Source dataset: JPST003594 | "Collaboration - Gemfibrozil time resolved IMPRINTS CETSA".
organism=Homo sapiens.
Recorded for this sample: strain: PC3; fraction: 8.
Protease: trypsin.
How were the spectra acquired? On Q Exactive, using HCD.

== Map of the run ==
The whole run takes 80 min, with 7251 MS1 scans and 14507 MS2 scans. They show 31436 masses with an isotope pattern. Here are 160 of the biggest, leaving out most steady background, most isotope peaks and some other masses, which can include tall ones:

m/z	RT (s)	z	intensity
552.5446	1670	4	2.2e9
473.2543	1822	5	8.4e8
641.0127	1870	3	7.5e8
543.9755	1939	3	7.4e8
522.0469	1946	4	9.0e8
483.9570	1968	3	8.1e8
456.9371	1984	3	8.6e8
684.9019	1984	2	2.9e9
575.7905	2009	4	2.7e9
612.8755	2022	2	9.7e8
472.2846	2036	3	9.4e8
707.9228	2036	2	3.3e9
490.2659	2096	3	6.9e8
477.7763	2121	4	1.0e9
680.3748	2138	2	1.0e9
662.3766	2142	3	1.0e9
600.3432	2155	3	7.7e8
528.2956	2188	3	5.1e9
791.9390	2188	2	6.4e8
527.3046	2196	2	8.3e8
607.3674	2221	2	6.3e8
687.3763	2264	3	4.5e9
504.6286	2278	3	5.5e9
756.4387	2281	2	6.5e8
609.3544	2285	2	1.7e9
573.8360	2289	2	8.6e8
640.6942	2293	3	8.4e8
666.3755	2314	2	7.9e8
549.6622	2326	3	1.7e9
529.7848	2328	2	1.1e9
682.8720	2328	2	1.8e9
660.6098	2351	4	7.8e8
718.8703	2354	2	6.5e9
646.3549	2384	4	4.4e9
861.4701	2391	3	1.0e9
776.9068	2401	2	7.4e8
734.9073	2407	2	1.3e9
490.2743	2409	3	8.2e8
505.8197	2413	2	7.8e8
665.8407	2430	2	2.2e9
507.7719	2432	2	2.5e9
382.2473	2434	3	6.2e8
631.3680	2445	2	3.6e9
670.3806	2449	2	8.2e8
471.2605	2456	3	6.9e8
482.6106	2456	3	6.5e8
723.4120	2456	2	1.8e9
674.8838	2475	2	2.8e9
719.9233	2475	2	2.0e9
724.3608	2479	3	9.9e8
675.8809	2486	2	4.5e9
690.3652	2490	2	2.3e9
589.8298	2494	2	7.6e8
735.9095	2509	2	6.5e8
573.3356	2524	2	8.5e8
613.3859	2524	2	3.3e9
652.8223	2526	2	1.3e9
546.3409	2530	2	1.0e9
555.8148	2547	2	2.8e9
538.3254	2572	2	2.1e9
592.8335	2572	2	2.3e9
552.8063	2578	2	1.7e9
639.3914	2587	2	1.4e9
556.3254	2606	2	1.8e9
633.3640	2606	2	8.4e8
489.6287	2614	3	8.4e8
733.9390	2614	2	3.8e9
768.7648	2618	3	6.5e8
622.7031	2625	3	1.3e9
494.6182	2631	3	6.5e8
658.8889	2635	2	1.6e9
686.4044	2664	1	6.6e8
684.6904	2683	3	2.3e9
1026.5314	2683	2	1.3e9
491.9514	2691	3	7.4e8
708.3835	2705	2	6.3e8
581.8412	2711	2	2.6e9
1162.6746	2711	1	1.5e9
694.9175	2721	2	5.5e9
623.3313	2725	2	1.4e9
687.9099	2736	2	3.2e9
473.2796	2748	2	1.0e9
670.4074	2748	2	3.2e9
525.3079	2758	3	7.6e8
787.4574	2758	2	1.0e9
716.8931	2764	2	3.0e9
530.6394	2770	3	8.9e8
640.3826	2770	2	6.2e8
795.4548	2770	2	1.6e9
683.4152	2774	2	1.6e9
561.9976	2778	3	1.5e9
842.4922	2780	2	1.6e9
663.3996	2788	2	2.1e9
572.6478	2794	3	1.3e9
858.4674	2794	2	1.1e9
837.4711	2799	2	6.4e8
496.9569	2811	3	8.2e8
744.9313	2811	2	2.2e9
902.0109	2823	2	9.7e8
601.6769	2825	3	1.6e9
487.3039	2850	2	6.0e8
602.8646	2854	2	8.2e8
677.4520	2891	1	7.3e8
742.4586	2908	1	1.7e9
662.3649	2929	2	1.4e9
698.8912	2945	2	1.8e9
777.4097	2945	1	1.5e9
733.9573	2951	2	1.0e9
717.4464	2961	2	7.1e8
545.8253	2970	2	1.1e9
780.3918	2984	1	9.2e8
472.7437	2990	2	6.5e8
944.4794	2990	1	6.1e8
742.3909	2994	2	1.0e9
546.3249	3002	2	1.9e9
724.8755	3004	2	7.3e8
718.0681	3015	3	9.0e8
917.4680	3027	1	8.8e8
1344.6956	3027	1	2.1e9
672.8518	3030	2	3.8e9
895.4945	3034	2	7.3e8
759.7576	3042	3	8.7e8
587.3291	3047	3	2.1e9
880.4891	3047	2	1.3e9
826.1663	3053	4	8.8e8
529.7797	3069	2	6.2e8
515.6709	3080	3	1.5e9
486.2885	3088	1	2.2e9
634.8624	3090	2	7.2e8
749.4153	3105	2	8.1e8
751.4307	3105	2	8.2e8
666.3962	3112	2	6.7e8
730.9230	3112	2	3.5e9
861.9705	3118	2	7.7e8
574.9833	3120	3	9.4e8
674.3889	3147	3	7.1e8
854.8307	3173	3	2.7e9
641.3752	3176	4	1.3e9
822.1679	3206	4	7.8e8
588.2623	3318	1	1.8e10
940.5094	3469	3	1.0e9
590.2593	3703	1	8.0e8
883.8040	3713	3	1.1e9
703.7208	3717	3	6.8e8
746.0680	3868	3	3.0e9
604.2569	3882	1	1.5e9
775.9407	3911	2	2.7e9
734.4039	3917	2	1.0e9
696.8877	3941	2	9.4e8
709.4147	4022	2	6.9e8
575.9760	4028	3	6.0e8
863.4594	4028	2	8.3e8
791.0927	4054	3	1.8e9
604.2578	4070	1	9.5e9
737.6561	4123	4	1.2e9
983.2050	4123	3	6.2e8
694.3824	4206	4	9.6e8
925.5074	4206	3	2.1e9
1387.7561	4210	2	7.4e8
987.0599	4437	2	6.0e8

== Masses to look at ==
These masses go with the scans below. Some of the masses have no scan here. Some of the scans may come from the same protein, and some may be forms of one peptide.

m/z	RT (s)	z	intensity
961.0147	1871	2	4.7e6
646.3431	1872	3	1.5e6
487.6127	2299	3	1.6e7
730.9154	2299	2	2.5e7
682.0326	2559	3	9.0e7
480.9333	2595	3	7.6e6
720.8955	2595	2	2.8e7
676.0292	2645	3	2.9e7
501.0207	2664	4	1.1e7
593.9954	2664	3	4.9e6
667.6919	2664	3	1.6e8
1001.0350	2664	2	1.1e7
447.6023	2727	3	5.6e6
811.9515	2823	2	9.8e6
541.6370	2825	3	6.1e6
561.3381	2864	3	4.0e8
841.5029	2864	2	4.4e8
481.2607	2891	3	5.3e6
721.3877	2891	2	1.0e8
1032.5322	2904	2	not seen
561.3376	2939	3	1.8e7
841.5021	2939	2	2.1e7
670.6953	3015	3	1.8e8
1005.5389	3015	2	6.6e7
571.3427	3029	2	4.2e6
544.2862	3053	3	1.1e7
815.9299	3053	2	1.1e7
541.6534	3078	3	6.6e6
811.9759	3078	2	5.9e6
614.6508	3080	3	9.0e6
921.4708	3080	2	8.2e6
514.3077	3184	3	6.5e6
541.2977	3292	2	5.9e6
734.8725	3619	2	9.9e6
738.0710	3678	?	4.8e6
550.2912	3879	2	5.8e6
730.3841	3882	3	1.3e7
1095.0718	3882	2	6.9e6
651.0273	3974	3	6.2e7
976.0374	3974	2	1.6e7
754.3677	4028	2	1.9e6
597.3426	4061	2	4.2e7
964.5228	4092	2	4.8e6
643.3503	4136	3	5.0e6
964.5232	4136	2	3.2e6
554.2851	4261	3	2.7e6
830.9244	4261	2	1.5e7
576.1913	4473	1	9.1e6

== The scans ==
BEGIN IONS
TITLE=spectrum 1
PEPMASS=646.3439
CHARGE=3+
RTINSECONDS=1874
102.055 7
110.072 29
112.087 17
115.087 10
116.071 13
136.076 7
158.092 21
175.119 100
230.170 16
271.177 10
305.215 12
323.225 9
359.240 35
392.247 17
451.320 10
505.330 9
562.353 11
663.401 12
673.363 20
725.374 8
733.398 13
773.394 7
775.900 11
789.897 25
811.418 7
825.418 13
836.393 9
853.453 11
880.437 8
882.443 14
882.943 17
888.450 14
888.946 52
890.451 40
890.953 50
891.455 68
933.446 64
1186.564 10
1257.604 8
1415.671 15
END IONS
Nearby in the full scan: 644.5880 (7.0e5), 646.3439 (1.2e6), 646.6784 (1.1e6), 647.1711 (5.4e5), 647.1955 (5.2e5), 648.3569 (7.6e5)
Fragment matches: 102.055 immonium E, 112.087 immonium R-NH3, 158.092 y1-NH3, 175.119 y1, 271.177 y2-NH3, 305.215 intact tag, 359.240 y3, 392.247 b1, 505.330 b2, 562.353 b3, 663.401 b4, 673.363 y7, 725.374 b12++, 773.394 y15++, 789.897 b13++, 825.418 b14++, 836.393 y8, 933.446 y9, 1186.564 y11-NH3, 1257.604 y12-NH3, 1415.671 y14-NH3
Putative IDs:
1. (tmtpro)-SIGTANRPM(diox)GAGEALR - 90%
Source protein: Interleukin enhancer-binding factor 3 (ILF3, Q12906)

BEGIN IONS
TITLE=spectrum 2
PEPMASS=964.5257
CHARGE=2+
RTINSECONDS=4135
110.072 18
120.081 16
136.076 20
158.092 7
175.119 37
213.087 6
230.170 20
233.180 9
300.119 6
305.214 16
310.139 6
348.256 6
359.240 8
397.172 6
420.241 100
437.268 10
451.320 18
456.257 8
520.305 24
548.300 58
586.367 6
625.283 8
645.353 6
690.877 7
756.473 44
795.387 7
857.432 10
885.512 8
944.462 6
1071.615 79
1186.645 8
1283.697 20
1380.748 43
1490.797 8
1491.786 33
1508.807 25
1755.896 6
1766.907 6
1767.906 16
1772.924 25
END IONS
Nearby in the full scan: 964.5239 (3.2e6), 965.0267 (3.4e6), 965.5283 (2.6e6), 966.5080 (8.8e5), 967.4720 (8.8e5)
Fragment matches: 158.092 y1-NH3, 175.119 y1, 213.087 int(PN(deam)), 300.119 int(PN(deam)S), 305.214 intact tag, 310.139 int(PPN(deam)), 359.240 y3, 397.172 int(PPN(deam)S), 420.241 b1, 456.257 y4-NH3, 520.305 a2, 548.300 b2, 586.367 y5, 625.283 int(PPN(deam)SVE), 645.353 b3, 690.877 y13++, 756.473 y7, 857.432 b5, 885.512 y8, 944.462 b6, 1071.615 y10, 1186.645 y11, 1283.697 y12, 1380.748 y13, 1490.797 y14-H2O, 1491.786 y14-NH3, 1508.807 y14
Putative IDs:
1. (tmtpro)-DQPPN(deam)SVEGLLNALR - 99%
Source protein: CYFIP-related Rac1 interactor B (CYRIB, Q9NUQ9)

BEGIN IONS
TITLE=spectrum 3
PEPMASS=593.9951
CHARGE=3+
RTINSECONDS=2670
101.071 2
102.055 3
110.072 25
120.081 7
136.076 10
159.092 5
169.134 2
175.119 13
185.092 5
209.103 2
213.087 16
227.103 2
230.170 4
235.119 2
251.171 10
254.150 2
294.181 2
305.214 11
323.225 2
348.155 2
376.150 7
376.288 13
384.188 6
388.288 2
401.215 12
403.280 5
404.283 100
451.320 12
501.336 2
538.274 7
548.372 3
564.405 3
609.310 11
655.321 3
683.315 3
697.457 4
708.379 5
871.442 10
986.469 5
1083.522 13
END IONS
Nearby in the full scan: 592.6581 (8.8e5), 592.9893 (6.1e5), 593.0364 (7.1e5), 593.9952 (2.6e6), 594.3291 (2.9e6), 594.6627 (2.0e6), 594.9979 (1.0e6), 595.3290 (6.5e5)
Fragment matches: 102.055 immonium E, 110.072 immonium H, 136.076 immonium Y, 175.119 y1, 185.092 int(PD-CO), 209.103 int(AH), 213.087 int(PD), 227.103 int(PE), 235.119 int(HP), 294.181 int(PPV), 305.214 intact tag, 376.150 int(PDY), 376.288 a1, 384.188 y3-NH3, 401.215 y3, 404.283 b1, 501.336 b2, 538.274 y4, 609.310 y5, 683.315 int(PDYVAH), 697.457 b4, 708.379 y6, 871.442 y7, 986.469 y8, 1083.522 y9
Putative IDs:
1. (tmtpro)-VPPVPDYVAHPER - 99%
Source protein: U5 small nuclear ribonucleoprotein TSSC4 (TSSC4, Q9Y5U2)

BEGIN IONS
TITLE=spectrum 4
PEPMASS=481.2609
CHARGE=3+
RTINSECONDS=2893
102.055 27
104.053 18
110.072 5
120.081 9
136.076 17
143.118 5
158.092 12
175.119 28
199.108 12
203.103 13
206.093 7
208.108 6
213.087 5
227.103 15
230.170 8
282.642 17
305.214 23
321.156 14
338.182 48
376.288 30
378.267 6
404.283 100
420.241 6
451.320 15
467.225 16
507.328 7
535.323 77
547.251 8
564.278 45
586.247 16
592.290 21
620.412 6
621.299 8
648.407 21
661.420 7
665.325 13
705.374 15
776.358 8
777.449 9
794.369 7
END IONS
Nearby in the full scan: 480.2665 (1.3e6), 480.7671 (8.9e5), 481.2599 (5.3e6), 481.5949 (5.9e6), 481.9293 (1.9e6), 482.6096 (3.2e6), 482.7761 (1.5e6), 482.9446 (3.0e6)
Fragment matches: 102.055 immonium E, 104.053 immonium M, 136.076 immonium Y, 158.092 y1-NH3, 175.119 y1, 199.108 int(TP), 227.103 int(PE), 282.642 y4++, 305.214 intact tag, 321.156 y2-NH3, 338.182 y2, 376.288 a1, 404.283 b1, 467.225 y3, 507.328 a2, 535.323 b2, 547.251 y4-NH3, 564.278 y4, 620.412 a3, 648.407 b3, 665.325 y5, 776.358 y6-H2O, 777.449 b4, 794.369 y6
Putative IDs:
1. (tmtpro)-VMLETPEYR - 99%
Source protein: CYFIP-related Rac1 interactor B (CYRIB, Q9NUQ9) (or a close relative)

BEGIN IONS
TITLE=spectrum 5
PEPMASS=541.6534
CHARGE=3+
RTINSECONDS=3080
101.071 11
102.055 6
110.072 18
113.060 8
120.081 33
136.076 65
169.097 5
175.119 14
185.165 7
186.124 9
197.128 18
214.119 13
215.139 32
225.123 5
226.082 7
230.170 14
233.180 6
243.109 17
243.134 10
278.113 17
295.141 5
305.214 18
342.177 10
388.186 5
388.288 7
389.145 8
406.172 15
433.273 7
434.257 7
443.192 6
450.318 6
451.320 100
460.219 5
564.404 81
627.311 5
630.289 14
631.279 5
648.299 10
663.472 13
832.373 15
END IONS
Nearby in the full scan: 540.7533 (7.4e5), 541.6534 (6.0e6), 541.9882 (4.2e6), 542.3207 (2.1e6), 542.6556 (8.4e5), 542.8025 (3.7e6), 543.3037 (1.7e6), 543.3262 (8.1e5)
Fragment matches: 101.071 immonium Q, 102.055 a1, 136.076 immonium Y, 186.124 int(VN-CO), 214.119 int(VN), 215.139 a2, 225.123 b2-H2O, 243.109 int(NQ), 243.134 b2, 278.113 int(YN), 305.214 intact tag, 342.177 int(NQV), 388.186 b3-H2O, 406.172 int(YNQ), 451.320 y1, 564.404 y2, 630.289 b5-H2O, 631.279 b5-NH3, 648.299 b5, 663.472 y3
Putative IDs:
1. EIYNQVNVVLK(tmtpro) - 99%
Source protein: CYFIP-related Rac1 interactor B (CYRIB, Q9NUQ9)

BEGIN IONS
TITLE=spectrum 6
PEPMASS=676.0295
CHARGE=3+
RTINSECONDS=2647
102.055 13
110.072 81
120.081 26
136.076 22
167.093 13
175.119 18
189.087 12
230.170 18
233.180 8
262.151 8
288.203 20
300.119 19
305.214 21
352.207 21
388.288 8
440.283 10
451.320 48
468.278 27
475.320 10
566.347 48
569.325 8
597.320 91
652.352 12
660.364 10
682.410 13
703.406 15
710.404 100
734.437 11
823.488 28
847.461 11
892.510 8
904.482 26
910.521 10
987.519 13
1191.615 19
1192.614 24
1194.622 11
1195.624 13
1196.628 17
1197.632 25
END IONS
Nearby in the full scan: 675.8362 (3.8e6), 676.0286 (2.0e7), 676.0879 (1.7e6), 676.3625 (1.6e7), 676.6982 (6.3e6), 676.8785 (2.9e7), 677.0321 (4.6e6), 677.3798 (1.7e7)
Fragment matches: 102.055 immonium E, 110.072 immonium H, 136.076 immonium Y, 300.119 int(SET(-h2o)), 305.214 intact tag, 352.207 y3++, 440.283 a1, 451.320 y1, 468.278 b1, 566.347 y2, 569.325 a2, 597.320 b2, 682.410 a3, 703.406 y3, 710.404 b3, 823.488 b4, 847.461 y5, 892.510 b5-H2O, 904.482 y6, 910.521 b5, 987.519 y7
Putative IDs:
1. (tmtpro)-YELISET(-h2o)GGSHDK(tmtpro) - 90%
Source protein: Interleukin enhancer-binding factor 3 (ILF3, Q12906) (or a close relative)

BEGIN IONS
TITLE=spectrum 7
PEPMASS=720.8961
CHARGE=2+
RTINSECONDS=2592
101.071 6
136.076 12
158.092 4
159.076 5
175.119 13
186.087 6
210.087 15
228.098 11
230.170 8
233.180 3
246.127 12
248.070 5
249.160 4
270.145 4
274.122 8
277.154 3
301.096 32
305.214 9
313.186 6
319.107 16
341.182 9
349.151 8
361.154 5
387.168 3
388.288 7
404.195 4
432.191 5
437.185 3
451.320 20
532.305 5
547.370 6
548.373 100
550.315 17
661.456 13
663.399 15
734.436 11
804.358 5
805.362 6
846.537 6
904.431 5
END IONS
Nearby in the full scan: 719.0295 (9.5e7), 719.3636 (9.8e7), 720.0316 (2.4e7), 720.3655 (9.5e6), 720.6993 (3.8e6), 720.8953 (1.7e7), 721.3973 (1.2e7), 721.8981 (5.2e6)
Fragment matches: 101.071 immonium Q, 136.076 immonium Y, 158.092 int(GQ-CO), 159.076 b2, 186.087 int(GQ), 246.127 int(C(cam)L-CO), 248.070 int(SC(cam)), 249.160 int(LY-CO), 274.122 int(C(cam)L), 277.154 int(LY), 301.096 b3-H2O, 305.214 intact tag, 319.107 b3, 349.151 int(YGQ), 361.154 int(SC(cam)L), 404.195 a4, 432.191 b4, 437.185 int(C(cam)LY), 451.320 y1, 548.373 y2, 661.456 y3, 846.537 y5
Putative IDs:
1. ASC(cam)LYGQLPK(tmtpro) - 99%
Source protein: Glutathione S-transferase P (GSTP1, P09211)

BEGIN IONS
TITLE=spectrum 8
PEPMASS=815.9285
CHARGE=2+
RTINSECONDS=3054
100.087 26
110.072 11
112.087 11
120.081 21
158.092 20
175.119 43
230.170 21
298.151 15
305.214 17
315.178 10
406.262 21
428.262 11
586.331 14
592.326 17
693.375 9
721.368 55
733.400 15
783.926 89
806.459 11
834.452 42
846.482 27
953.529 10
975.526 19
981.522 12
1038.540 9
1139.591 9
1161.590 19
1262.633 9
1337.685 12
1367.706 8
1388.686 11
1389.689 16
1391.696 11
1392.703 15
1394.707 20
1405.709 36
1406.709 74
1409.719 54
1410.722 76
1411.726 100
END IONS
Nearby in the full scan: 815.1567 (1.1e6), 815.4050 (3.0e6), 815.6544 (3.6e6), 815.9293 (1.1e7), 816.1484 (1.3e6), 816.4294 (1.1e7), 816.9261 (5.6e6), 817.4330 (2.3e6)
Fragment matches: 112.087 immonium R-NH3, 120.081 immonium F, 158.092 y1-NH3, 175.119 y1, 305.214 intact tag, 315.178 y3-CH4SO, 406.262 b1, 428.262 y4-CH4SO, 586.331 y6-CH4SO, 592.326 b3, 693.375 a4, 721.368 b4, 733.400 y7-CH4SO, 783.926 precursor-CH4SO++, 806.459 a5, 834.452 b5, 846.482 y8-CH4SO, 953.529 a6, 975.526 y9-CH4SO, 981.522 b6, 1038.540 b7, 1139.591 b8, 1161.590 y11-CH4SO
Putative IDs:
1. (tmtpro)-TGEEIFGTIGM(ox)R - 99%
Source protein: Protein arginine N-methyltransferase 1 (PRMT1, Q99873)

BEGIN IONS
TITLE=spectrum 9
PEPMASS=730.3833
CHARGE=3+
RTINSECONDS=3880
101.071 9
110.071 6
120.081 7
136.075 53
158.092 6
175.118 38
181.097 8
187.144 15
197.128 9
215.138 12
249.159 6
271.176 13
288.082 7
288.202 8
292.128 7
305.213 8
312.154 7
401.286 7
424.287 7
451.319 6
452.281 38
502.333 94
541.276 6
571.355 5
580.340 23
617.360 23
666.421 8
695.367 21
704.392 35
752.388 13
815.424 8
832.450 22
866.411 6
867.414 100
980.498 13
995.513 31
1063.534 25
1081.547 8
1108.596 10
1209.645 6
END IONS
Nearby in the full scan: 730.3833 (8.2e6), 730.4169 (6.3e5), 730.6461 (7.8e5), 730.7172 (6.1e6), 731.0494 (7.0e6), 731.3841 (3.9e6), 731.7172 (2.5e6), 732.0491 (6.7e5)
Fragment matches: 101.071 immonium Q, 120.081 immonium F, 136.075 immonium Y, 158.092 y1-NH3, 175.118 y1, 187.144 int(LT-CO), 197.128 int(LT-H2O), 215.138 int(LT), 271.176 y2-NH3, 288.082 int(DGD), 288.202 y2, 292.128 int(YQ), 305.213 intact tag, 401.286 y3, 424.287 a1, 452.281 b1, 502.333 y4, 580.340 b2, 617.360 y5, 695.367 b3, 704.392 y6, 752.388 b4, 815.424 y7-NH3, 832.450 y7, 867.414 b5, 980.498 b6, 995.513 y8, 1063.534 b7-H2O, 1081.547 b7, 1108.596 y9, 1209.645 y10
Putative IDs:
1. (tmtpro)-FQDGDLTLYQSN(deam)TILR - 99%
Source protein: Glutathione S-transferase P (GSTP1, P09211)

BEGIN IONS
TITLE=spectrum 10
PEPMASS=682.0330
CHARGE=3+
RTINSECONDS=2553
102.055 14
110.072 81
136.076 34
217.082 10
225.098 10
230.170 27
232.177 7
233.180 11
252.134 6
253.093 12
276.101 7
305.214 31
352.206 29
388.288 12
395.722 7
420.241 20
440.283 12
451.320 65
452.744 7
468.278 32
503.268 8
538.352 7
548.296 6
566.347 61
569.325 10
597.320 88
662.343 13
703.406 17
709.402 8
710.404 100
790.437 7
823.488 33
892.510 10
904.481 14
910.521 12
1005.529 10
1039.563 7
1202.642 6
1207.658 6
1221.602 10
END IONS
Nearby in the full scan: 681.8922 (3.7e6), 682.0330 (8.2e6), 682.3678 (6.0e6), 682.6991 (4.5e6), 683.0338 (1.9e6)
Compared with scan 6, this peptide measures about 18.01 Da heavier. Recurring here: that scan's b3, b4, b5, y1, y2, y3, y3++ and y6. Shifted by that mass: that scan's y7 to 1005.529.
Fragment matches: 102.055 immonium E, 110.072 immonium H, 136.076 immonium Y, 217.082 int(SE), 225.098 int(SH), 253.093 int(HD), 305.214 intact tag, 352.206 y3++, 395.722 y4++, 440.283 a1, 451.320 y1, 452.744 y6++, 468.278 b1, 503.268 y7++, 566.347 y2, 569.325 a2, 597.320 b2, 703.406 y3, 710.404 b3, 790.437 y4, 823.488 b4, 892.510 b5-H2O, 904.481 y6, 910.521 b5, 1005.529 y7, 1039.563 b6, 1221.602 y9
Putative IDs:
1. (tmtpro)-YELISETGGSHDK(tmtpro) - 99%
Source protein: Interleukin enhancer-binding factor 3 (ILF3, Q12906) (or a close relative)

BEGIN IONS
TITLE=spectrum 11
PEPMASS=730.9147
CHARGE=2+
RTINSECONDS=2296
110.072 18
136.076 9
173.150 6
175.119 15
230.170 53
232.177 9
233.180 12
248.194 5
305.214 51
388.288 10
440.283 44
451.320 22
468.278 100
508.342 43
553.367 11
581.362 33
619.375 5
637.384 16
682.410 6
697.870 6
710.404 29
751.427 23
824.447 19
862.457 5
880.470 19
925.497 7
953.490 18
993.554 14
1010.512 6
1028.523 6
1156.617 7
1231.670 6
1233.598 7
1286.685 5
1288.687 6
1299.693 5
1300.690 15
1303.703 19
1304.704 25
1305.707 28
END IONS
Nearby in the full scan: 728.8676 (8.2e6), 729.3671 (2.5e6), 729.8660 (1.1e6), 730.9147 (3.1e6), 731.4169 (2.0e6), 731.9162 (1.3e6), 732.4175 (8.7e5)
Fragment matches: 136.076 immonium Y, 305.214 intact tag, 440.283 a1, 451.320 y1, 468.278 b1, 508.342 y2, 553.367 a2, 581.362 b2, 619.375 y3-H2O, 637.384 y3, 682.410 a3, 710.404 b3, 751.427 y4, 824.447 b4, 862.457 y5-H2O, 880.470 y5, 925.497 a5, 953.490 b5, 993.554 y6, 1010.512 b6
Putative IDs:
1. (tmtpro)-YIENEGK(tmtpro) - 98%
Source protein: Heat shock 70 kDa protein 4 (HSPA4, P34932) (or a close relative)

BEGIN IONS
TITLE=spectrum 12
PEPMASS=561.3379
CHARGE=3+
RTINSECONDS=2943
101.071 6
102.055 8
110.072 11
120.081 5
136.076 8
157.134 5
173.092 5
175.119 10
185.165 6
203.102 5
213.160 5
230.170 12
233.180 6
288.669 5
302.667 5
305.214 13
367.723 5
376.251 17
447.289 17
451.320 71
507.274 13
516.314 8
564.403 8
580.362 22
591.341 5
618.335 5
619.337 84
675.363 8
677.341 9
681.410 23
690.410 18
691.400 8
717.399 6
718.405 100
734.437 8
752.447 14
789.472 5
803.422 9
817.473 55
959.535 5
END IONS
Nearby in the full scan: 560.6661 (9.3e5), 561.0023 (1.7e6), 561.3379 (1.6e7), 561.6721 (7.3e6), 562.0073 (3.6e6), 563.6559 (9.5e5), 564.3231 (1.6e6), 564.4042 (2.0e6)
Fragment matches: 102.055 immonium E, 173.092 int(AT), 185.165 int(VL-CO), 213.160 int(VL), 305.214 intact tag, 367.723 y4-H2O++, 376.251 b1, 447.289 b2, 451.320 y1, 580.362 y2, 591.341 a4, 619.337 b4, 681.410 y3, 690.410 a5, 718.405 b5, 734.437 y4-H2O, 752.447 y4, 817.473 b6
Putative IDs:
1. (tmtpro)-AAN(deam)GVVLATEK(tmtpro) - 95%
Source protein: Proteasome subunit alpha type-2 (PSMA2, P25787)

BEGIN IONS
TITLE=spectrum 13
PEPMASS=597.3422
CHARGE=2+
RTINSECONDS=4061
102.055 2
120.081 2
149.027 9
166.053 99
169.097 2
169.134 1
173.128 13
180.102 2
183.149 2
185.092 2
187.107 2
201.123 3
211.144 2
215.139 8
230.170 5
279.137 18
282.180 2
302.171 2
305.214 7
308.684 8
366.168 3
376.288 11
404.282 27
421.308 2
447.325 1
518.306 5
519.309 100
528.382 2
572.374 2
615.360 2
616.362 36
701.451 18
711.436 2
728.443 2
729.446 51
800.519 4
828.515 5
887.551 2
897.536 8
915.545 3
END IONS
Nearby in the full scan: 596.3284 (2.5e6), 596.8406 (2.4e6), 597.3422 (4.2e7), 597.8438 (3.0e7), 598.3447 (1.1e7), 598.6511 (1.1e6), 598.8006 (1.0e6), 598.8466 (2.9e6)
Fragment matches: 102.055 y1-CH4SO, 166.053 y1, 169.097 int(VS-H2O), 173.128 int(SL-CO), 183.149 int(PL-CO), 187.107 int(VS), 201.123 int(SL), 211.144 int(PL), 215.139 y2-CH4SO, 279.137 y2, 302.171 y3-CH4SO, 305.214 intact tag, 366.168 y3, 376.288 a1, 404.282 b1, 519.309 b2, 616.362 b3, 701.451 a4, 711.436 b4-H2O, 729.446 b4, 800.519 a5, 828.515 b5, 887.551 a6, 897.536 b6-H2O, 915.545 b6
Putative IDs:
1. (tmtpro)-VDPLVSLM(ox) - 99%
Source protein: 26S proteasome regulatory subunit 8 (PSMC5, P62195)

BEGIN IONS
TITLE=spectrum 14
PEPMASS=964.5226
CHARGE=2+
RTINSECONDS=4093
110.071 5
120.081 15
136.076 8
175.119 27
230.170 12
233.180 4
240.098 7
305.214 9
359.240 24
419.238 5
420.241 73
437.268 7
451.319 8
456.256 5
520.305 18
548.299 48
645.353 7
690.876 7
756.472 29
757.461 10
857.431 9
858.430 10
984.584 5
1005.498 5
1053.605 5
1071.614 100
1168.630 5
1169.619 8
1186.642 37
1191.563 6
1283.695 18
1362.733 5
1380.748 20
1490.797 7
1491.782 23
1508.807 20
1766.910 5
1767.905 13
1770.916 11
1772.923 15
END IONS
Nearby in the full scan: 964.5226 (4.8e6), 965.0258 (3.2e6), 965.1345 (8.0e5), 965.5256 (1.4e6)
The same precursor as scan 2. Shared peaks include scan 2's y3, y7, y10, y11, y12, y13, y13++ and y14.
Fragment matches: 175.119 y1, 305.214 intact tag, 359.240 y3, 420.241 b1, 456.256 y4-NH3, 520.305 a2, 548.299 b2, 645.353 b3, 690.876 y13++, 756.472 y7, 857.431 b5, 984.584 y9, 1053.605 y10-H2O, 1071.614 y10, 1168.630 y11-H2O, 1169.619 y11-NH3, 1186.642 y11, 1283.695 y12, 1362.733 y13-H2O, 1380.748 y13, 1490.797 y14-H2O, 1491.782 y14-NH3, 1508.807 y14
Putative IDs:
1. (tmtpro)-DQPPN(deam)SVEGLLNALR - 99%
Source protein: CYFIP-related Rac1 interactor B (CYRIB, Q9NUQ9)

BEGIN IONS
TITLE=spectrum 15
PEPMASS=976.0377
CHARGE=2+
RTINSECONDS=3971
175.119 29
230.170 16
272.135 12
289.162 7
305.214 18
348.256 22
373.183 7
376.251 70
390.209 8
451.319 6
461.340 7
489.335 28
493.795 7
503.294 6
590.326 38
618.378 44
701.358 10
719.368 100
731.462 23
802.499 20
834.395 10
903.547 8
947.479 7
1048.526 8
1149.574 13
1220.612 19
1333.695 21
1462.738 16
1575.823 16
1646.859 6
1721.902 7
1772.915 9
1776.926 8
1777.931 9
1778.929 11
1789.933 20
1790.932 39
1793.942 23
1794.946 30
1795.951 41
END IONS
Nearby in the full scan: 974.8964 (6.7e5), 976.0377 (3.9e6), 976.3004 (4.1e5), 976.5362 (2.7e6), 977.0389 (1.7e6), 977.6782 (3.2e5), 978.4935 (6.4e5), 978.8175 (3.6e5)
Fragment matches: 175.119 y1, 272.135 y2-NH3, 289.162 y2, 305.214 intact tag, 348.256 a1, 373.183 y3-NH3, 376.251 b1, 390.209 y3, 461.340 a2, 489.335 b2, 503.294 y4, 590.326 y5, 618.378 b3, 701.358 y6-H2O, 719.368 y6, 731.462 b4, 802.499 b5, 834.395 y7, 903.547 b6, 947.479 y8, 1048.526 y9, 1149.574 y10, 1220.612 y11, 1333.695 y12, 1462.738 y13, 1575.823 y14
Putative IDs:
1. (tmtpro)-AIELATTLDESLTNR - 99%
Source protein: N-alpha-acetyltransferase 15, NatA auxiliary subunit (NAA15, Q9BXJ9)

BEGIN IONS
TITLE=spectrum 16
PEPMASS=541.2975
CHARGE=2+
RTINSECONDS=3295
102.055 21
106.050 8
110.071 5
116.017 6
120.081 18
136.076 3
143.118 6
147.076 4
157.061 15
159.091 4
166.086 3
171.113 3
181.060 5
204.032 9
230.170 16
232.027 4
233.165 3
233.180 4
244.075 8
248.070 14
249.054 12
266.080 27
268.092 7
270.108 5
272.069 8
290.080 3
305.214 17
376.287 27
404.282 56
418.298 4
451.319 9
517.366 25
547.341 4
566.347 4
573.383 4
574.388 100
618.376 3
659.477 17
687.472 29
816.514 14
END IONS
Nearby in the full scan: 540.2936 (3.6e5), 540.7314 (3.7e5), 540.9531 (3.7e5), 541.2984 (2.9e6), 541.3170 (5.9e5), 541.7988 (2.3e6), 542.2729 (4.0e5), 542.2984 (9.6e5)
Fragment matches: 102.055 immonium E, 106.050 y1, 143.118 int(IG-CO), 171.113 int(IG), 248.070 y2-H2O, 266.080 y2, 272.069 int(EC(cam)-H2O), 290.080 int(EC(cam)), 305.214 intact tag, 376.287 a1, 404.282 b1, 517.366 b2, 574.388 b3, 659.477 a4, 687.472 b4, 816.514 b5
Putative IDs:
1. (tmtpro)-VIGIEC(cam)S - 99%
Source protein: Protein arginine N-methyltransferase 1 (PRMT1, Q99873)

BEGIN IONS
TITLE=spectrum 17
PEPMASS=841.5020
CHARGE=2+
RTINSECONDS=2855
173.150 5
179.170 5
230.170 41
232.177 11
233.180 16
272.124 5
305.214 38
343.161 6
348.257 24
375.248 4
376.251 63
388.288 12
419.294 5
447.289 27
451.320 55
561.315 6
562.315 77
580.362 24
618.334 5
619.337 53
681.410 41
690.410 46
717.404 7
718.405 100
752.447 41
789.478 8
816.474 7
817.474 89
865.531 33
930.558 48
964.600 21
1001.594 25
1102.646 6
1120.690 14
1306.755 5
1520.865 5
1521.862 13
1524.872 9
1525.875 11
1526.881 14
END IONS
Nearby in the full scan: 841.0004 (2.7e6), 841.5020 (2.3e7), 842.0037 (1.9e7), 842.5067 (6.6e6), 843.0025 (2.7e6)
The same neutral mass as scan 12, at another charge. Shared peaks include that scan's b2, b4, b5, b6, y1, y2, y3 and y4.
Fragment matches: 272.124 int(N(deam)GV), 305.214 intact tag, 343.161 int(AN(deam)GV), 348.257 a1, 376.251 b1, 419.294 a2, 447.289 b2, 451.320 y1, 562.315 b3, 580.362 y2, 619.337 b4, 681.410 y3, 690.410 a5, 718.405 b5, 752.447 y4, 789.478 a6, 817.474 b6, 865.531 y5, 930.558 b7, 964.600 y6, 1001.594 b8, 1102.646 b9, 1120.690 y8, 1306.755 y10
Putative IDs:
1. (tmtpro)-AAN(deam)GVVLATEK(tmtpro) - 99%
Source protein: Proteasome subunit alpha type-2 (PSMA2, P25787)

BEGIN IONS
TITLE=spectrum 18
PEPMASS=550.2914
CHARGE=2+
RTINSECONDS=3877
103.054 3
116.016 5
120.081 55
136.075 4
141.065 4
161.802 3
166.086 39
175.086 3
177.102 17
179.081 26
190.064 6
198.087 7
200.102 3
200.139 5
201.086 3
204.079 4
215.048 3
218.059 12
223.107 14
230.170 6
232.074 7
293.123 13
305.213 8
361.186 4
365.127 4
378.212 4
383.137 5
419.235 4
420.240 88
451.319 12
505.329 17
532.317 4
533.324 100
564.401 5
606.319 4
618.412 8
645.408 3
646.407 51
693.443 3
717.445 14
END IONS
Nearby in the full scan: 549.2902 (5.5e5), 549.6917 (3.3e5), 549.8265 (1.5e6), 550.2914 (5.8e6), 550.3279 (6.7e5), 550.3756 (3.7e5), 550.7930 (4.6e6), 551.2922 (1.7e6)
Fragment matches: 120.081 immonium F, 166.086 y1, 190.064 int(C(cam)G-CO), 204.079 int(AC(cam)-CO), 218.059 int(C(cam)G), 223.107 y2, 232.074 int(AC(cam)), 305.213 intact tag, 365.127 y3-H2O, 383.137 y3, 420.240 b1, 505.329 a2, 533.324 b2, 618.412 a3, 646.407 b3, 717.445 b4
Putative IDs:
1. (tmtpro)-DIIAC(cam)GF - 99%
Source protein: Tryptophan--tRNA ligase, cytoplasmic (WARS1, P23381)

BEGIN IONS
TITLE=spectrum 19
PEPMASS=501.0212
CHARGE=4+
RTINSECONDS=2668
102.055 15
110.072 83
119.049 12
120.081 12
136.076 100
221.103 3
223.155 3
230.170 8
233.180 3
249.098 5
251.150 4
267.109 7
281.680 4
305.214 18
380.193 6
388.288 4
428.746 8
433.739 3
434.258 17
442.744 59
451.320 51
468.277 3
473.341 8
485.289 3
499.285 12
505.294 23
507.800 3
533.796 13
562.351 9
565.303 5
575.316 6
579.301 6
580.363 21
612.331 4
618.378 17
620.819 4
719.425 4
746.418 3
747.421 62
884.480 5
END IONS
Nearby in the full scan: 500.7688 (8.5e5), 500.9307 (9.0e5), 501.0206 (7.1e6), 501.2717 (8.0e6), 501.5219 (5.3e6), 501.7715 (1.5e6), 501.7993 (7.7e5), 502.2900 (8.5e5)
Fragment matches: 102.055 immonium E, 110.072 immonium H, 136.076 immonium Y, 223.155 int(HL-CO), 249.098 int(EH-H2O), 251.150 int(HL), 267.109 int(EH), 281.680 y2-H2O++, 305.214 intact tag, 380.193 int(LEH), 433.739 b5-H2O++, 434.258 b1, 442.744 b5++, 451.320 y1, 499.285 b6++, 505.294 b2, 562.351 y2-H2O, 579.301 b7++, 580.363 y2, 618.378 b3, 620.819 b8-H2O++, 719.425 a4, 747.421 b4, 884.480 b5
Putative IDs:
1. (tmtpro)-EALEHLC(cam)TYEK(tmtpro) - 99%
Source protein: N-alpha-acetyltransferase 15, NatA auxiliary subunit (NAA15, Q9BXJ9)

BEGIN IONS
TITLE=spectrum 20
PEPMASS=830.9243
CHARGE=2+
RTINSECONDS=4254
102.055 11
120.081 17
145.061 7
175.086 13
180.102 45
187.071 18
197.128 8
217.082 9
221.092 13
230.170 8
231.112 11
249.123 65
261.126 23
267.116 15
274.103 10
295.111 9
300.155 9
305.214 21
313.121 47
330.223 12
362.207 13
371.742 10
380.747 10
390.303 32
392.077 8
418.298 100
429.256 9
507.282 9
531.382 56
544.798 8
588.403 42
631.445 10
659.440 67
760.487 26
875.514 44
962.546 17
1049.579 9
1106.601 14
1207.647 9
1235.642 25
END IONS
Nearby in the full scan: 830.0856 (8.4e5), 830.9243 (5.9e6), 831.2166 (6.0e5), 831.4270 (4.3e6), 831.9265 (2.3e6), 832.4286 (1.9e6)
Fragment matches: 102.055 immonium E, 120.081 immonium F, 145.061 int(SG), 187.071 int(GE), 217.082 int(TD), 249.123 y2-CH4SO, 261.126 int(LM(ox)), 274.103 int(SGE), 295.111 y2-H2O, 300.155 int(GEL), 305.214 intact tag, 313.121 y2, 362.207 y3-CH4SO, 390.303 a1, 418.298 b1, 531.382 b2, 588.403 b3, 631.445 a4, 659.440 b4, 760.487 b5, 875.514 b6, 962.546 b7, 1049.579 b8, 1106.601 b9, 1207.647 a10, 1235.642 b10
Putative IDs:
1. (tmtpro)-IIGATDSSGELM(ox)F - 99%
Source protein: Chromobox protein homolog 1 (CBX1, P83916) (or a close relative)

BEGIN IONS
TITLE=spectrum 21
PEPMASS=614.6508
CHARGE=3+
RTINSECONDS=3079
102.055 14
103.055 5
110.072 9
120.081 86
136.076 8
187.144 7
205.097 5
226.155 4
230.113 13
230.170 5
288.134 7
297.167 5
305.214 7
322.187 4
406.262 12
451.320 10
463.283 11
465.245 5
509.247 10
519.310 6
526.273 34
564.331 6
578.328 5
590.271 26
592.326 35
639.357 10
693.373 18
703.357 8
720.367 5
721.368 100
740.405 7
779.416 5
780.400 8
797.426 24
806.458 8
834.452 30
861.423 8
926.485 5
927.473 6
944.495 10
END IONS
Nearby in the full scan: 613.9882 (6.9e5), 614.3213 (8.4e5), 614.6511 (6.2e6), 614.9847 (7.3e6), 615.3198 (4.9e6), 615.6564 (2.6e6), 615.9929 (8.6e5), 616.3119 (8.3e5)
Compared with scan 8, the neutral mass is about 211.09 Da heavier. Recurring here: scan 8's b1, b3, b4 and b5.
Fragment matches: 102.055 immonium E, 120.081 immonium F, 205.097 int(FG), 230.113 y2, 305.214 intact tag, 406.262 b1, 463.283 b2, 526.273 y5-CH4SO, 564.331 a3, 590.271 y5, 592.326 b3, 639.357 y6-CH4SO, 693.373 a4, 703.357 y6, 721.368 b4, 740.405 y7-CH4SO, 797.426 y8-CH4SO, 806.458 a5, 834.452 b5, 861.423 y8, 944.495 y9-CH4SO
Putative IDs:
1. (tmtpro)-TGEEIFGTIGM(ox)RPN - 99%
Source protein: Protein arginine N-methyltransferase 1 (PRMT1, Q99873)

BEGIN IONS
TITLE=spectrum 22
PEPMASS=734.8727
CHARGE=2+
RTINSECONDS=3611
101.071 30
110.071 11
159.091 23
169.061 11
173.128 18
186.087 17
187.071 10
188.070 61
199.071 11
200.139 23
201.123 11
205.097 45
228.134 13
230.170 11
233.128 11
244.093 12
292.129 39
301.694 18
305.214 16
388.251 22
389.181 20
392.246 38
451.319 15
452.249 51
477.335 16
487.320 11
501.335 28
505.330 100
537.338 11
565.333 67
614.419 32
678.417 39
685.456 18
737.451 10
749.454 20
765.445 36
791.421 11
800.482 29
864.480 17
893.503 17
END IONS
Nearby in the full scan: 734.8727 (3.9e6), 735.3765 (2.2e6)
Fragment matches: 101.071 immonium Q, 159.091 immonium W, 205.097 y1, 292.129 y2, 305.214 intact tag, 452.249 b1, 501.335 b2-CH4SO, 537.338 a2, 565.333 b2, 614.419 b3-CH4SO, 678.417 b3, 685.456 b4-CH4SO, 749.454 b4, 800.482 b5-CH4SO, 864.480 b5
Putative IDs:
1. (tmtpro)-M(ox)LLADQGQSW - 99%
Source protein: Glutathione S-transferase P (GSTP1, P09211)

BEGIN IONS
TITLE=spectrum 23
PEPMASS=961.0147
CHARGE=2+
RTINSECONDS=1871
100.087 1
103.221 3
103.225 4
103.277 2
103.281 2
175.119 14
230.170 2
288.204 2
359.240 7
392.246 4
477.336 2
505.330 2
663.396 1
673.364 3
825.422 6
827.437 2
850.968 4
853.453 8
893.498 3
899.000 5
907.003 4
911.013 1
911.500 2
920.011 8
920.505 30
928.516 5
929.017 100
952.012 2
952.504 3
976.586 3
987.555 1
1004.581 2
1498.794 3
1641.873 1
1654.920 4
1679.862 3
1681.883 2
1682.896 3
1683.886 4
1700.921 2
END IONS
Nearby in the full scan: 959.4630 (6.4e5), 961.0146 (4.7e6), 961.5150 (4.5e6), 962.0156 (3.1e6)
Compared with scan 1, this peptide measures about 16.00 Da lighter. The peaks in common include scan 1's b1, b2, b4, y1, y3 and y7.
Fragment matches: 175.119 y1, 288.204 y2, 359.240 y3, 392.246 b1, 477.336 a2, 505.330 b2, 663.396 b4, 673.364 y7, 853.453 y9-CH4SO, 929.017 precursor-CH4SO++, 952.012 precursor-H2O++, 952.504 precursor-NH3++, 976.586 a7, 987.555 b7-NH3, 1004.581 b7, 1498.794 b13-CH4SO
Putative IDs:
1. (tmtpro)-SIGTANRPM(ox)GAGEALR - 99%
Source protein: Interleukin enhancer-binding factor 3 (ILF3, Q12906)

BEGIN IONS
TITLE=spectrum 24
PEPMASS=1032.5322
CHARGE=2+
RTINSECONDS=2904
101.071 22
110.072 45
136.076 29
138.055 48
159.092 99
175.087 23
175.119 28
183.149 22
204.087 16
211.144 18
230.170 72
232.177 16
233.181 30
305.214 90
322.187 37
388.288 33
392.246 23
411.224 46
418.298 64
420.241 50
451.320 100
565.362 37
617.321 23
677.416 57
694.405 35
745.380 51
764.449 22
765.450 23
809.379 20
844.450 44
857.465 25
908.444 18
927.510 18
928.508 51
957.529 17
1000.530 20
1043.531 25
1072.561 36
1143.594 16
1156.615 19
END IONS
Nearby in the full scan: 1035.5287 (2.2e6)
Fragment matches: 101.071 immonium Q, 136.076 immonium Y, 305.214 intact tag, 392.246 a1, 420.241 b1, 451.320 y1, 565.362 y2, 617.321 b3-CH4SO, 694.405 y3, 745.380 b4-CH4SO, 809.379 b4, 844.450 b5-CH4SO, 857.465 y4, 908.444 b5, 928.508 y5, 957.529 b6-CH4SO, 1000.530 precursor-CH4SO++, 1043.531 y6, 1072.561 b7-CH4SO, 1143.594 b8-CH4SO, 1156.615 y7
Putative IDs:
1. (tmtpro)-DM(ox)NQVLDAYENK(tmtpro) - 99%
Source protein: Tryptophan--tRNA ligase, cytoplasmic (WARS1, P23381)

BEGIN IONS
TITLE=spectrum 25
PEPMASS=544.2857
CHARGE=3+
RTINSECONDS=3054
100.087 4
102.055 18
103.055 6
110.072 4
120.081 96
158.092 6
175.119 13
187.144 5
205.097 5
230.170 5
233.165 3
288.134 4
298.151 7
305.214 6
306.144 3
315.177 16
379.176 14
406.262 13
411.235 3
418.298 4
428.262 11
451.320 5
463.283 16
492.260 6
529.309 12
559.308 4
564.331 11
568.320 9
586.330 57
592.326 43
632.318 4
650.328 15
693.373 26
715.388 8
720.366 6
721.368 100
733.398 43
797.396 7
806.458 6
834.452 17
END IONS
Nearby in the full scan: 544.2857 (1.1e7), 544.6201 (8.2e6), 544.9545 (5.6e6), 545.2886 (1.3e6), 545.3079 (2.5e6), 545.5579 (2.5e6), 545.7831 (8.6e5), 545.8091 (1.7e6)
Same neutral mass as scan 8, at another charge and at about the same time. The peaks in common include that scan's b1, b3, b4, b5 and y1.
Fragment matches: 102.055 immonium E, 120.081 immonium F, 158.092 y1-NH3, 175.119 y1, 205.097 int(FG), 288.134 int(FGT-H2O), 305.214 intact tag, 306.144 int(FGT), 315.177 y3-CH4SO, 379.176 y3, 406.262 b1, 428.262 y4-CH4SO, 463.283 b2, 492.260 y4, 529.309 y5-CH4SO, 564.331 a3, 586.330 y6-CH4SO, 592.326 b3, 632.318 y6-H2O, 650.328 y6, 693.373 a4, 721.368 b4, 733.398 y7-CH4SO, 797.396 y7, 806.458 a5, 834.452 b5
Putative IDs:
1. (tmtpro)-TGEEIFGTIGM(ox)R - 99%
Source protein: Protein arginine N-methyltransferase 1 (PRMT1, Q99873)

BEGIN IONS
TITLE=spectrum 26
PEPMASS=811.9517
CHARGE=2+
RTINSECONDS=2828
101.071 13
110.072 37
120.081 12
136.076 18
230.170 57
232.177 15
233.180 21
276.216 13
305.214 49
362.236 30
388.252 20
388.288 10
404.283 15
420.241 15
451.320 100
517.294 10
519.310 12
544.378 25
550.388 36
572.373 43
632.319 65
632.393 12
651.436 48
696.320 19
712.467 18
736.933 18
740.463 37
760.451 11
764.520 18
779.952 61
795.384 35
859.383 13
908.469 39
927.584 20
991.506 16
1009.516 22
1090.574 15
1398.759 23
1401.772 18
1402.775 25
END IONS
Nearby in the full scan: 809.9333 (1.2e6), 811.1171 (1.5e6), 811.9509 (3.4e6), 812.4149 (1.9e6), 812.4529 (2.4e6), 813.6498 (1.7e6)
Fragment matches: 136.076 immonium Y, 305.214 intact tag, 451.320 y1, 517.294 b2-CH4SO, 550.388 y2, 632.319 b3-CH4SO, 651.436 y3, 696.320 b3, 764.520 y4, 779.952 precursor-CH4SO++, 795.384 b4-CH4SO, 859.383 b4, 908.469 b5-CH4SO, 927.584 y5, 1009.516 b6-CH4SO
Putative IDs:
1. (tmtpro)-M(ox)EDYLTVK(tmtpro) - 99%
Source protein: Protein arginine N-methyltransferase 1 (PRMT1, Q99873)

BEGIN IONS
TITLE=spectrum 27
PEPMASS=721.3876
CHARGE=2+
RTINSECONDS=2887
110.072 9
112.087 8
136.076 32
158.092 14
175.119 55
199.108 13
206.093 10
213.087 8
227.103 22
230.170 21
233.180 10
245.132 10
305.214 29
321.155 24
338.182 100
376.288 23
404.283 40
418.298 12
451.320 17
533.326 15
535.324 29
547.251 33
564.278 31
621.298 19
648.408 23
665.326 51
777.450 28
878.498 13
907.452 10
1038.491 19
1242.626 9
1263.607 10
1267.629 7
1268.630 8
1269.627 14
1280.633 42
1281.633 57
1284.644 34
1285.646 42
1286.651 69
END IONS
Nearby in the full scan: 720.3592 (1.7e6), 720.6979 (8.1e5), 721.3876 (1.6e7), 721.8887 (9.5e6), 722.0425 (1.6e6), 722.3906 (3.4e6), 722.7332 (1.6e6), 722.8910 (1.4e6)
The same neutral mass as scan 4, in a different charge state and at about the same time. Recurring here: that scan's b1, b2, b3, b4, y1, y2, y4 and y5.
Fragment matches: 112.087 immonium R-NH3, 136.076 immonium Y, 158.092 y1-NH3, 175.119 y1, 199.108 int(TP), 227.103 int(PE), 245.132 int(ML), 305.214 intact tag, 321.155 y2-NH3, 338.182 y2, 376.288 a1, 404.283 b1, 535.324 b2, 547.251 y4-NH3, 564.278 y4, 648.408 b3, 665.326 y5, 777.450 b4, 878.498 b5, 907.452 y7, 1038.491 y8
Putative IDs:
1. (tmtpro)-VMLETPEYR - 99%
Source protein: CYFIP-related Rac1 interactor B (CYRIB, Q9NUQ9) (or a close relative)

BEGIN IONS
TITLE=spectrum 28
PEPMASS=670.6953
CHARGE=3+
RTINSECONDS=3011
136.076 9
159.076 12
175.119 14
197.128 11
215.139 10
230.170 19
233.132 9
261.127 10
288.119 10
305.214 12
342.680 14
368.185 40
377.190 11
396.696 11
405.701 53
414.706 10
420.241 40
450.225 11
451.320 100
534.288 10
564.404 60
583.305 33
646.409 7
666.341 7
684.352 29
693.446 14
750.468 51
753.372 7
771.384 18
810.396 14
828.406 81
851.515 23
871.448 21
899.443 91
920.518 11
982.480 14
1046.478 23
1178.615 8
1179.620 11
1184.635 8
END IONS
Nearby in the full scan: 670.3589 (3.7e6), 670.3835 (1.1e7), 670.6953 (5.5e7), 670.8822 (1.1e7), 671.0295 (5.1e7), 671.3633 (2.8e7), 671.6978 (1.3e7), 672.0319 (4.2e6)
Fragment matches: 136.076 immonium Y, 159.076 int(TG), 197.128 int(LT-H2O), 215.139 int(LT), 233.132 int(M(ox)L-CO), 261.127 int(M(ox)L), 288.119 int(TGE), 305.214 intact tag, 420.241 b1, 451.320 y1, 564.404 y2, 583.305 b2, 666.341 b3-H2O, 684.352 b3, 693.446 y3, 750.468 y4, 753.372 b4-H2O, 771.384 b4, 810.396 b5-H2O, 828.406 b5, 851.515 y5, 871.448 a6, 899.443 b6, 982.480 b7-CH4SO, 1046.478 b7
Putative IDs:
1. (tmtpro)-DYTSGAM(ox)LTGELK(tmtpro) - 99%
Source protein: Tryptophan--tRNA ligase, cytoplasmic (WARS1, P23381)

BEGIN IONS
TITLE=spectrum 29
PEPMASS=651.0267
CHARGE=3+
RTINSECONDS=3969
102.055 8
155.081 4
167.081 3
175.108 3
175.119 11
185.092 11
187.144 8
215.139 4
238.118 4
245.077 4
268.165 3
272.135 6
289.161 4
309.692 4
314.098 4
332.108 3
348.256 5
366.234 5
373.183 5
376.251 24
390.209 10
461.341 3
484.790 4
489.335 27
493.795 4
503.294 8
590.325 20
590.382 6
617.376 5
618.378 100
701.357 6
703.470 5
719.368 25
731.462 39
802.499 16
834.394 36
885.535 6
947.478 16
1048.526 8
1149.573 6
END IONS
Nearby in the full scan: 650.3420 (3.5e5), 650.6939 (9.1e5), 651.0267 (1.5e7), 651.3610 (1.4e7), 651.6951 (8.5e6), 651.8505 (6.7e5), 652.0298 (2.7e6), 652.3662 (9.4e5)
The same neutral mass as scan 15, in a different charge state and at about the same time. Shared peaks include scan 15's y3, y4, y5, y6, y7, y8, y9 and y10.
Fragment matches: 102.055 immonium E, 175.119 y1, 187.144 int(TL-CO), 215.139 int(TL), 245.077 int(DE), 272.135 y2-NH3, 289.161 y2, 314.098 int(DES-H2O), 332.108 int(DES), 348.256 a1, 373.183 y3-NH3, 376.251 b1, 390.209 y3, 461.341 a2, 489.335 b2, 503.294 y4, 590.325 y5, 590.382 a3, 618.378 b3, 701.357 y6-H2O, 703.470 a4, 719.368 y6, 731.462 b4, 802.499 b5, 834.394 y7, 885.535 b6-H2O, 947.478 y8, 1048.526 y9, 1149.573 y10
Putative IDs:
1. (tmtpro)-AIELATTLDESLTNR - 99%
Source protein: N-alpha-acetyltransferase 15, NatA auxiliary subunit (NAA15, Q9BXJ9)

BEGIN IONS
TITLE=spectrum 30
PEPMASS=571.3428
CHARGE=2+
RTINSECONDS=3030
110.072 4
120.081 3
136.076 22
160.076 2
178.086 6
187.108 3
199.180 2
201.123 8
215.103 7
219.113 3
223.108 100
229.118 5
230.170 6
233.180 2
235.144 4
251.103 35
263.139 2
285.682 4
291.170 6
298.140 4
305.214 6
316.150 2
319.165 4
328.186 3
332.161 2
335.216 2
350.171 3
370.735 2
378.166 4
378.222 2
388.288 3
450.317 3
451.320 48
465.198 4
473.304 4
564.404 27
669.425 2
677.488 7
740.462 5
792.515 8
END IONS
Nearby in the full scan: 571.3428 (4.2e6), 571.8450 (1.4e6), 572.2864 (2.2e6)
Fragment matches: 136.076 immonium Y, 187.108 int(VD-CO), 201.123 int(DL-CO), 215.103 int(VD), 223.108 a2, 229.118 int(DL), 235.144 int(YV-CO), 251.103 b2, 263.139 int(YV), 305.214 intact tag, 328.186 int(VDL), 332.161 b3-H2O, 350.171 b3, 378.166 int(YVD), 451.320 y1, 465.198 b4, 564.404 y2, 677.488 y3, 792.515 y4
Putative IDs:
1. SYVDLLK(tmtpro) - 98%
Source protein: N-alpha-acetyltransferase 15, NatA auxiliary subunit (NAA15, Q9BXJ9)

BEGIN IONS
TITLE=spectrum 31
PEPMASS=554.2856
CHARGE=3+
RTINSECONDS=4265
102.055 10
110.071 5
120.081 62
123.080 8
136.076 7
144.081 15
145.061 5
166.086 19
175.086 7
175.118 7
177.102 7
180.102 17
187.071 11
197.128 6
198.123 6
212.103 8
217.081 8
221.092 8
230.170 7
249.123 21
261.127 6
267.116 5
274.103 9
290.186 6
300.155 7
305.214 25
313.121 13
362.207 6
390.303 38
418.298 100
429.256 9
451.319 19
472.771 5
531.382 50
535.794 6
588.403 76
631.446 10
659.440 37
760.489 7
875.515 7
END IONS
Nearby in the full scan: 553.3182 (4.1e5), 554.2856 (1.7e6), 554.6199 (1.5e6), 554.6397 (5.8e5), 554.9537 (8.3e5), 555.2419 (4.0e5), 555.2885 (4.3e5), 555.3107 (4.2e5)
The same neutral mass as scan 20, in a different charge state and at about the same time. Recurring here: scan 20's b1, b2, b3, b4, b5, b6 and y2.
Fragment matches: 102.055 immonium E, 120.081 immonium F, 145.061 int(SG), 166.086 y1, 187.071 int(GE), 217.081 int(TD), 249.123 y2-CH4SO, 261.127 int(LM(ox)), 274.103 int(SGE), 300.155 int(GEL), 305.214 intact tag, 313.121 y2, 362.207 y3-CH4SO, 390.303 a1, 418.298 b1, 531.382 b2, 588.403 b3, 631.446 a4, 659.440 b4, 760.489 b5, 875.515 b6
Putative IDs:
1. (tmtpro)-IIGATDSSGELM(ox)F - 99%
Source protein: Chromobox protein homolog 1 (CBX1, P83916) (or a close relative)

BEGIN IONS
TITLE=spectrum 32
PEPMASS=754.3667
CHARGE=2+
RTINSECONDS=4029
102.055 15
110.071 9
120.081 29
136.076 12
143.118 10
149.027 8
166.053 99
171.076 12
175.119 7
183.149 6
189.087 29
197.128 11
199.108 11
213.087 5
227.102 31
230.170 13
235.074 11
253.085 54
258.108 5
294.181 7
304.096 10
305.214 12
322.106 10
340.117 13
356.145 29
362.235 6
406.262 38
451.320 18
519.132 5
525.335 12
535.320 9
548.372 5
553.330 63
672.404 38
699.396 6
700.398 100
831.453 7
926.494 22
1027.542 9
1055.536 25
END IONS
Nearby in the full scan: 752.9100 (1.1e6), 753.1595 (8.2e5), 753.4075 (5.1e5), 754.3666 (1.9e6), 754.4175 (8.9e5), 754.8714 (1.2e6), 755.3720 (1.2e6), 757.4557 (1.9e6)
Fragment matches: 102.055 immonium E, 120.081 immonium F, 166.053 y1, 189.087 y2-CH4SO, 199.108 int(PE-CO), 227.102 int(PE), 235.074 y2-H2O, 253.085 y2, 305.214 intact tag, 322.106 y3-H2O, 340.117 y3, 356.145 int(PEE), 406.262 b1, 525.335 a2, 535.320 b2-H2O, 553.330 b2, 672.404 a3, 700.398 b3, 926.494 b5, 1027.542 a6, 1055.536 b6
Putative IDs:
1. (tmtpro)-TFFPEEISSM(ox) - 99%
Source protein: Heat shock-related 70 kDa protein 2 (HSPA2, P54652)

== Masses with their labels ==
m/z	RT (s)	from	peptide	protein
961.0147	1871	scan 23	(tmtpro)-SIGTANRPM(ox)GAGEALR	ILF3
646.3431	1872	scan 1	(tmtpro)-SIGTANRPM(diox)GAGEALR	ILF3
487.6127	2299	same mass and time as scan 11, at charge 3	(tmtpro)-YIENEGK(tmtpro)	HSPA4 (or a close relative)
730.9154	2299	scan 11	(tmtpro)-YIENEGK(tmtpro)	HSPA4 (or a close relative)
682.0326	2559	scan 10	(tmtpro)-YELISETGGSHDK(tmtpro)	ILF3 (or a close relative)
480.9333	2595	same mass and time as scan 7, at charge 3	ASC(cam)LYGQLPK(tmtpro)	GSTP1
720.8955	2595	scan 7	ASC(cam)LYGQLPK(tmtpro)	GSTP1
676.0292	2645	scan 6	(tmtpro)-YELISET(-h2o)GGSHDK(tmtpro)	ILF3 (or a close relative)
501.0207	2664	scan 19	(tmtpro)-EALEHLC(cam)TYEK(tmtpro)	NAA15
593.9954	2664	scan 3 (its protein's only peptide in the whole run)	(tmtpro)-VPPVPDYVAHPER	TSSC4 (rests on one peptide)
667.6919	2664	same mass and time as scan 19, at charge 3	(tmtpro)-EALEHLC(cam)TYEK(tmtpro)	NAA15
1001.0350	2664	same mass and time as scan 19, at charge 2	(tmtpro)-EALEHLC(cam)TYEK(tmtpro)	NAA15
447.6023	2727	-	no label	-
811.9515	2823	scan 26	(tmtpro)-M(ox)EDYLTVK(tmtpro)	PRMT1
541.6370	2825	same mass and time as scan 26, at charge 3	(tmtpro)-M(ox)EDYLTVK(tmtpro)	PRMT1
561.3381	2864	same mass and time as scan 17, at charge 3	(tmtpro)-AAN(deam)GVVLATEK(tmtpro)	PSMA2
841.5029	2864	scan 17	(tmtpro)-AAN(deam)GVVLATEK(tmtpro)	PSMA2
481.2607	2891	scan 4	(tmtpro)-VMLETPEYR	CYRIB (or a close relative)
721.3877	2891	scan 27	(tmtpro)-VMLETPEYR	CYRIB (or a close relative)
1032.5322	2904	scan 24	(tmtpro)-DM(ox)NQVLDAYENK(tmtpro)	WARS1
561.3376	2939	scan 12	(tmtpro)-AAN(deam)GVVLATEK(tmtpro)	PSMA2
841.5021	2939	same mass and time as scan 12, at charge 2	(tmtpro)-AAN(deam)GVVLATEK(tmtpro)	PSMA2
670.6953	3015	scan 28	(tmtpro)-DYTSGAM(ox)LTGELK(tmtpro)	WARS1
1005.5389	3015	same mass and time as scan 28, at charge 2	(tmtpro)-DYTSGAM(ox)LTGELK(tmtpro)	WARS1
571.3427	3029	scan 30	SYVDLLK(tmtpro)	NAA15
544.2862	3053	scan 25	(tmtpro)-TGEEIFGTIGM(ox)R	PRMT1
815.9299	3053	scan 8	(tmtpro)-TGEEIFGTIGM(ox)R	PRMT1
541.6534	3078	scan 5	EIYNQVNVVLK(tmtpro)	CYRIB
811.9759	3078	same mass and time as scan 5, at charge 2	EIYNQVNVVLK(tmtpro)	CYRIB
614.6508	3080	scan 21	(tmtpro)-TGEEIFGTIGM(ox)RPN	PRMT1
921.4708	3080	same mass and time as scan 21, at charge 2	(tmtpro)-TGEEIFGTIGM(ox)RPN	PRMT1
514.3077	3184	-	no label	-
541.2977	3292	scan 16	(tmtpro)-VIGIEC(cam)S	PRMT1
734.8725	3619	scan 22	(tmtpro)-M(ox)LLADQGQSW	GSTP1
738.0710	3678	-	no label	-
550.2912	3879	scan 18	(tmtpro)-DIIAC(cam)GF	WARS1
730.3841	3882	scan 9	(tmtpro)-FQDGDLTLYQSN(deam)TILR	GSTP1
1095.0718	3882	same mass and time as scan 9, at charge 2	(tmtpro)-FQDGDLTLYQSN(deam)TILR	GSTP1
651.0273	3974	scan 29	(tmtpro)-AIELATTLDESLTNR	NAA15
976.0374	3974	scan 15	(tmtpro)-AIELATTLDESLTNR	NAA15
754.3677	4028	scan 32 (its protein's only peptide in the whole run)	(tmtpro)-TFFPEEISSM(ox)	HSPA2 (rests on one peptide)
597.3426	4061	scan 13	(tmtpro)-VDPLVSLM(ox)	PSMC5
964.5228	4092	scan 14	(tmtpro)-DQPPN(deam)SVEGLLNALR	CYRIB
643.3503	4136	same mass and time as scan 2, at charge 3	(tmtpro)-DQPPN(deam)SVEGLLNALR	CYRIB
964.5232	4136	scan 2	(tmtpro)-DQPPN(deam)SVEGLLNALR	CYRIB
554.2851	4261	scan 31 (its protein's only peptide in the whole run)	(tmtpro)-IIGATDSSGELM(ox)F	CBX1 (or a close relative) (rests on one peptide)
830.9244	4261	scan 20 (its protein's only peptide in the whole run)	(tmtpro)-IIGATDSSGELM(ox)F	CBX1 (or a close relative) (rests on one peptide)
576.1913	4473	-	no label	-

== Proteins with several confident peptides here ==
- Scans 1, 6, 10 and 23: 2 peptides of Interleukin enhancer-binding factor 3 (ILF3, Q12906). These scans cover residues 258-273 and 541-553 of its 894 residues. 1 of the peptides could also come from a close relative.
- Scans 2, 4, 5, 14 and 27: 3 peptides of CYFIP-related Rac1 interactor B (CYRIB, Q9NUQ9). These scans cover residues 34-44, 233-241 and 290-304 of its 324 residues. 1 of the peptides could also come from a close relative.
- Scans 7, 9 and 22: 3 peptides of Glutathione S-transferase P (GSTP1, P09211). These scans cover residues 20-29 and 46-71 of its 210 residues.
- Scans 8, 16, 21, 25 and 26: 4 peptides of Protein arginine N-methyltransferase 1 (PRMT1, Q99873). These scans cover residues 114-120 and 319-340 of its 371 residues.
- Scans 15, 19, 29 and 30: 3 peptides of N-alpha-acetyltransferase 15, NatA auxiliary subunit (NAA15, Q9BXJ9). These scans cover residues 208-218, 537-543 and 783-797 of its 866 residues.
- Scans 18, 24 and 28: 3 peptides of Tryptophan--tRNA ligase, cytoplasmic (WARS1, P23381). These scans cover residues 142-153, 221-227 and 419-431 of its 471 residues.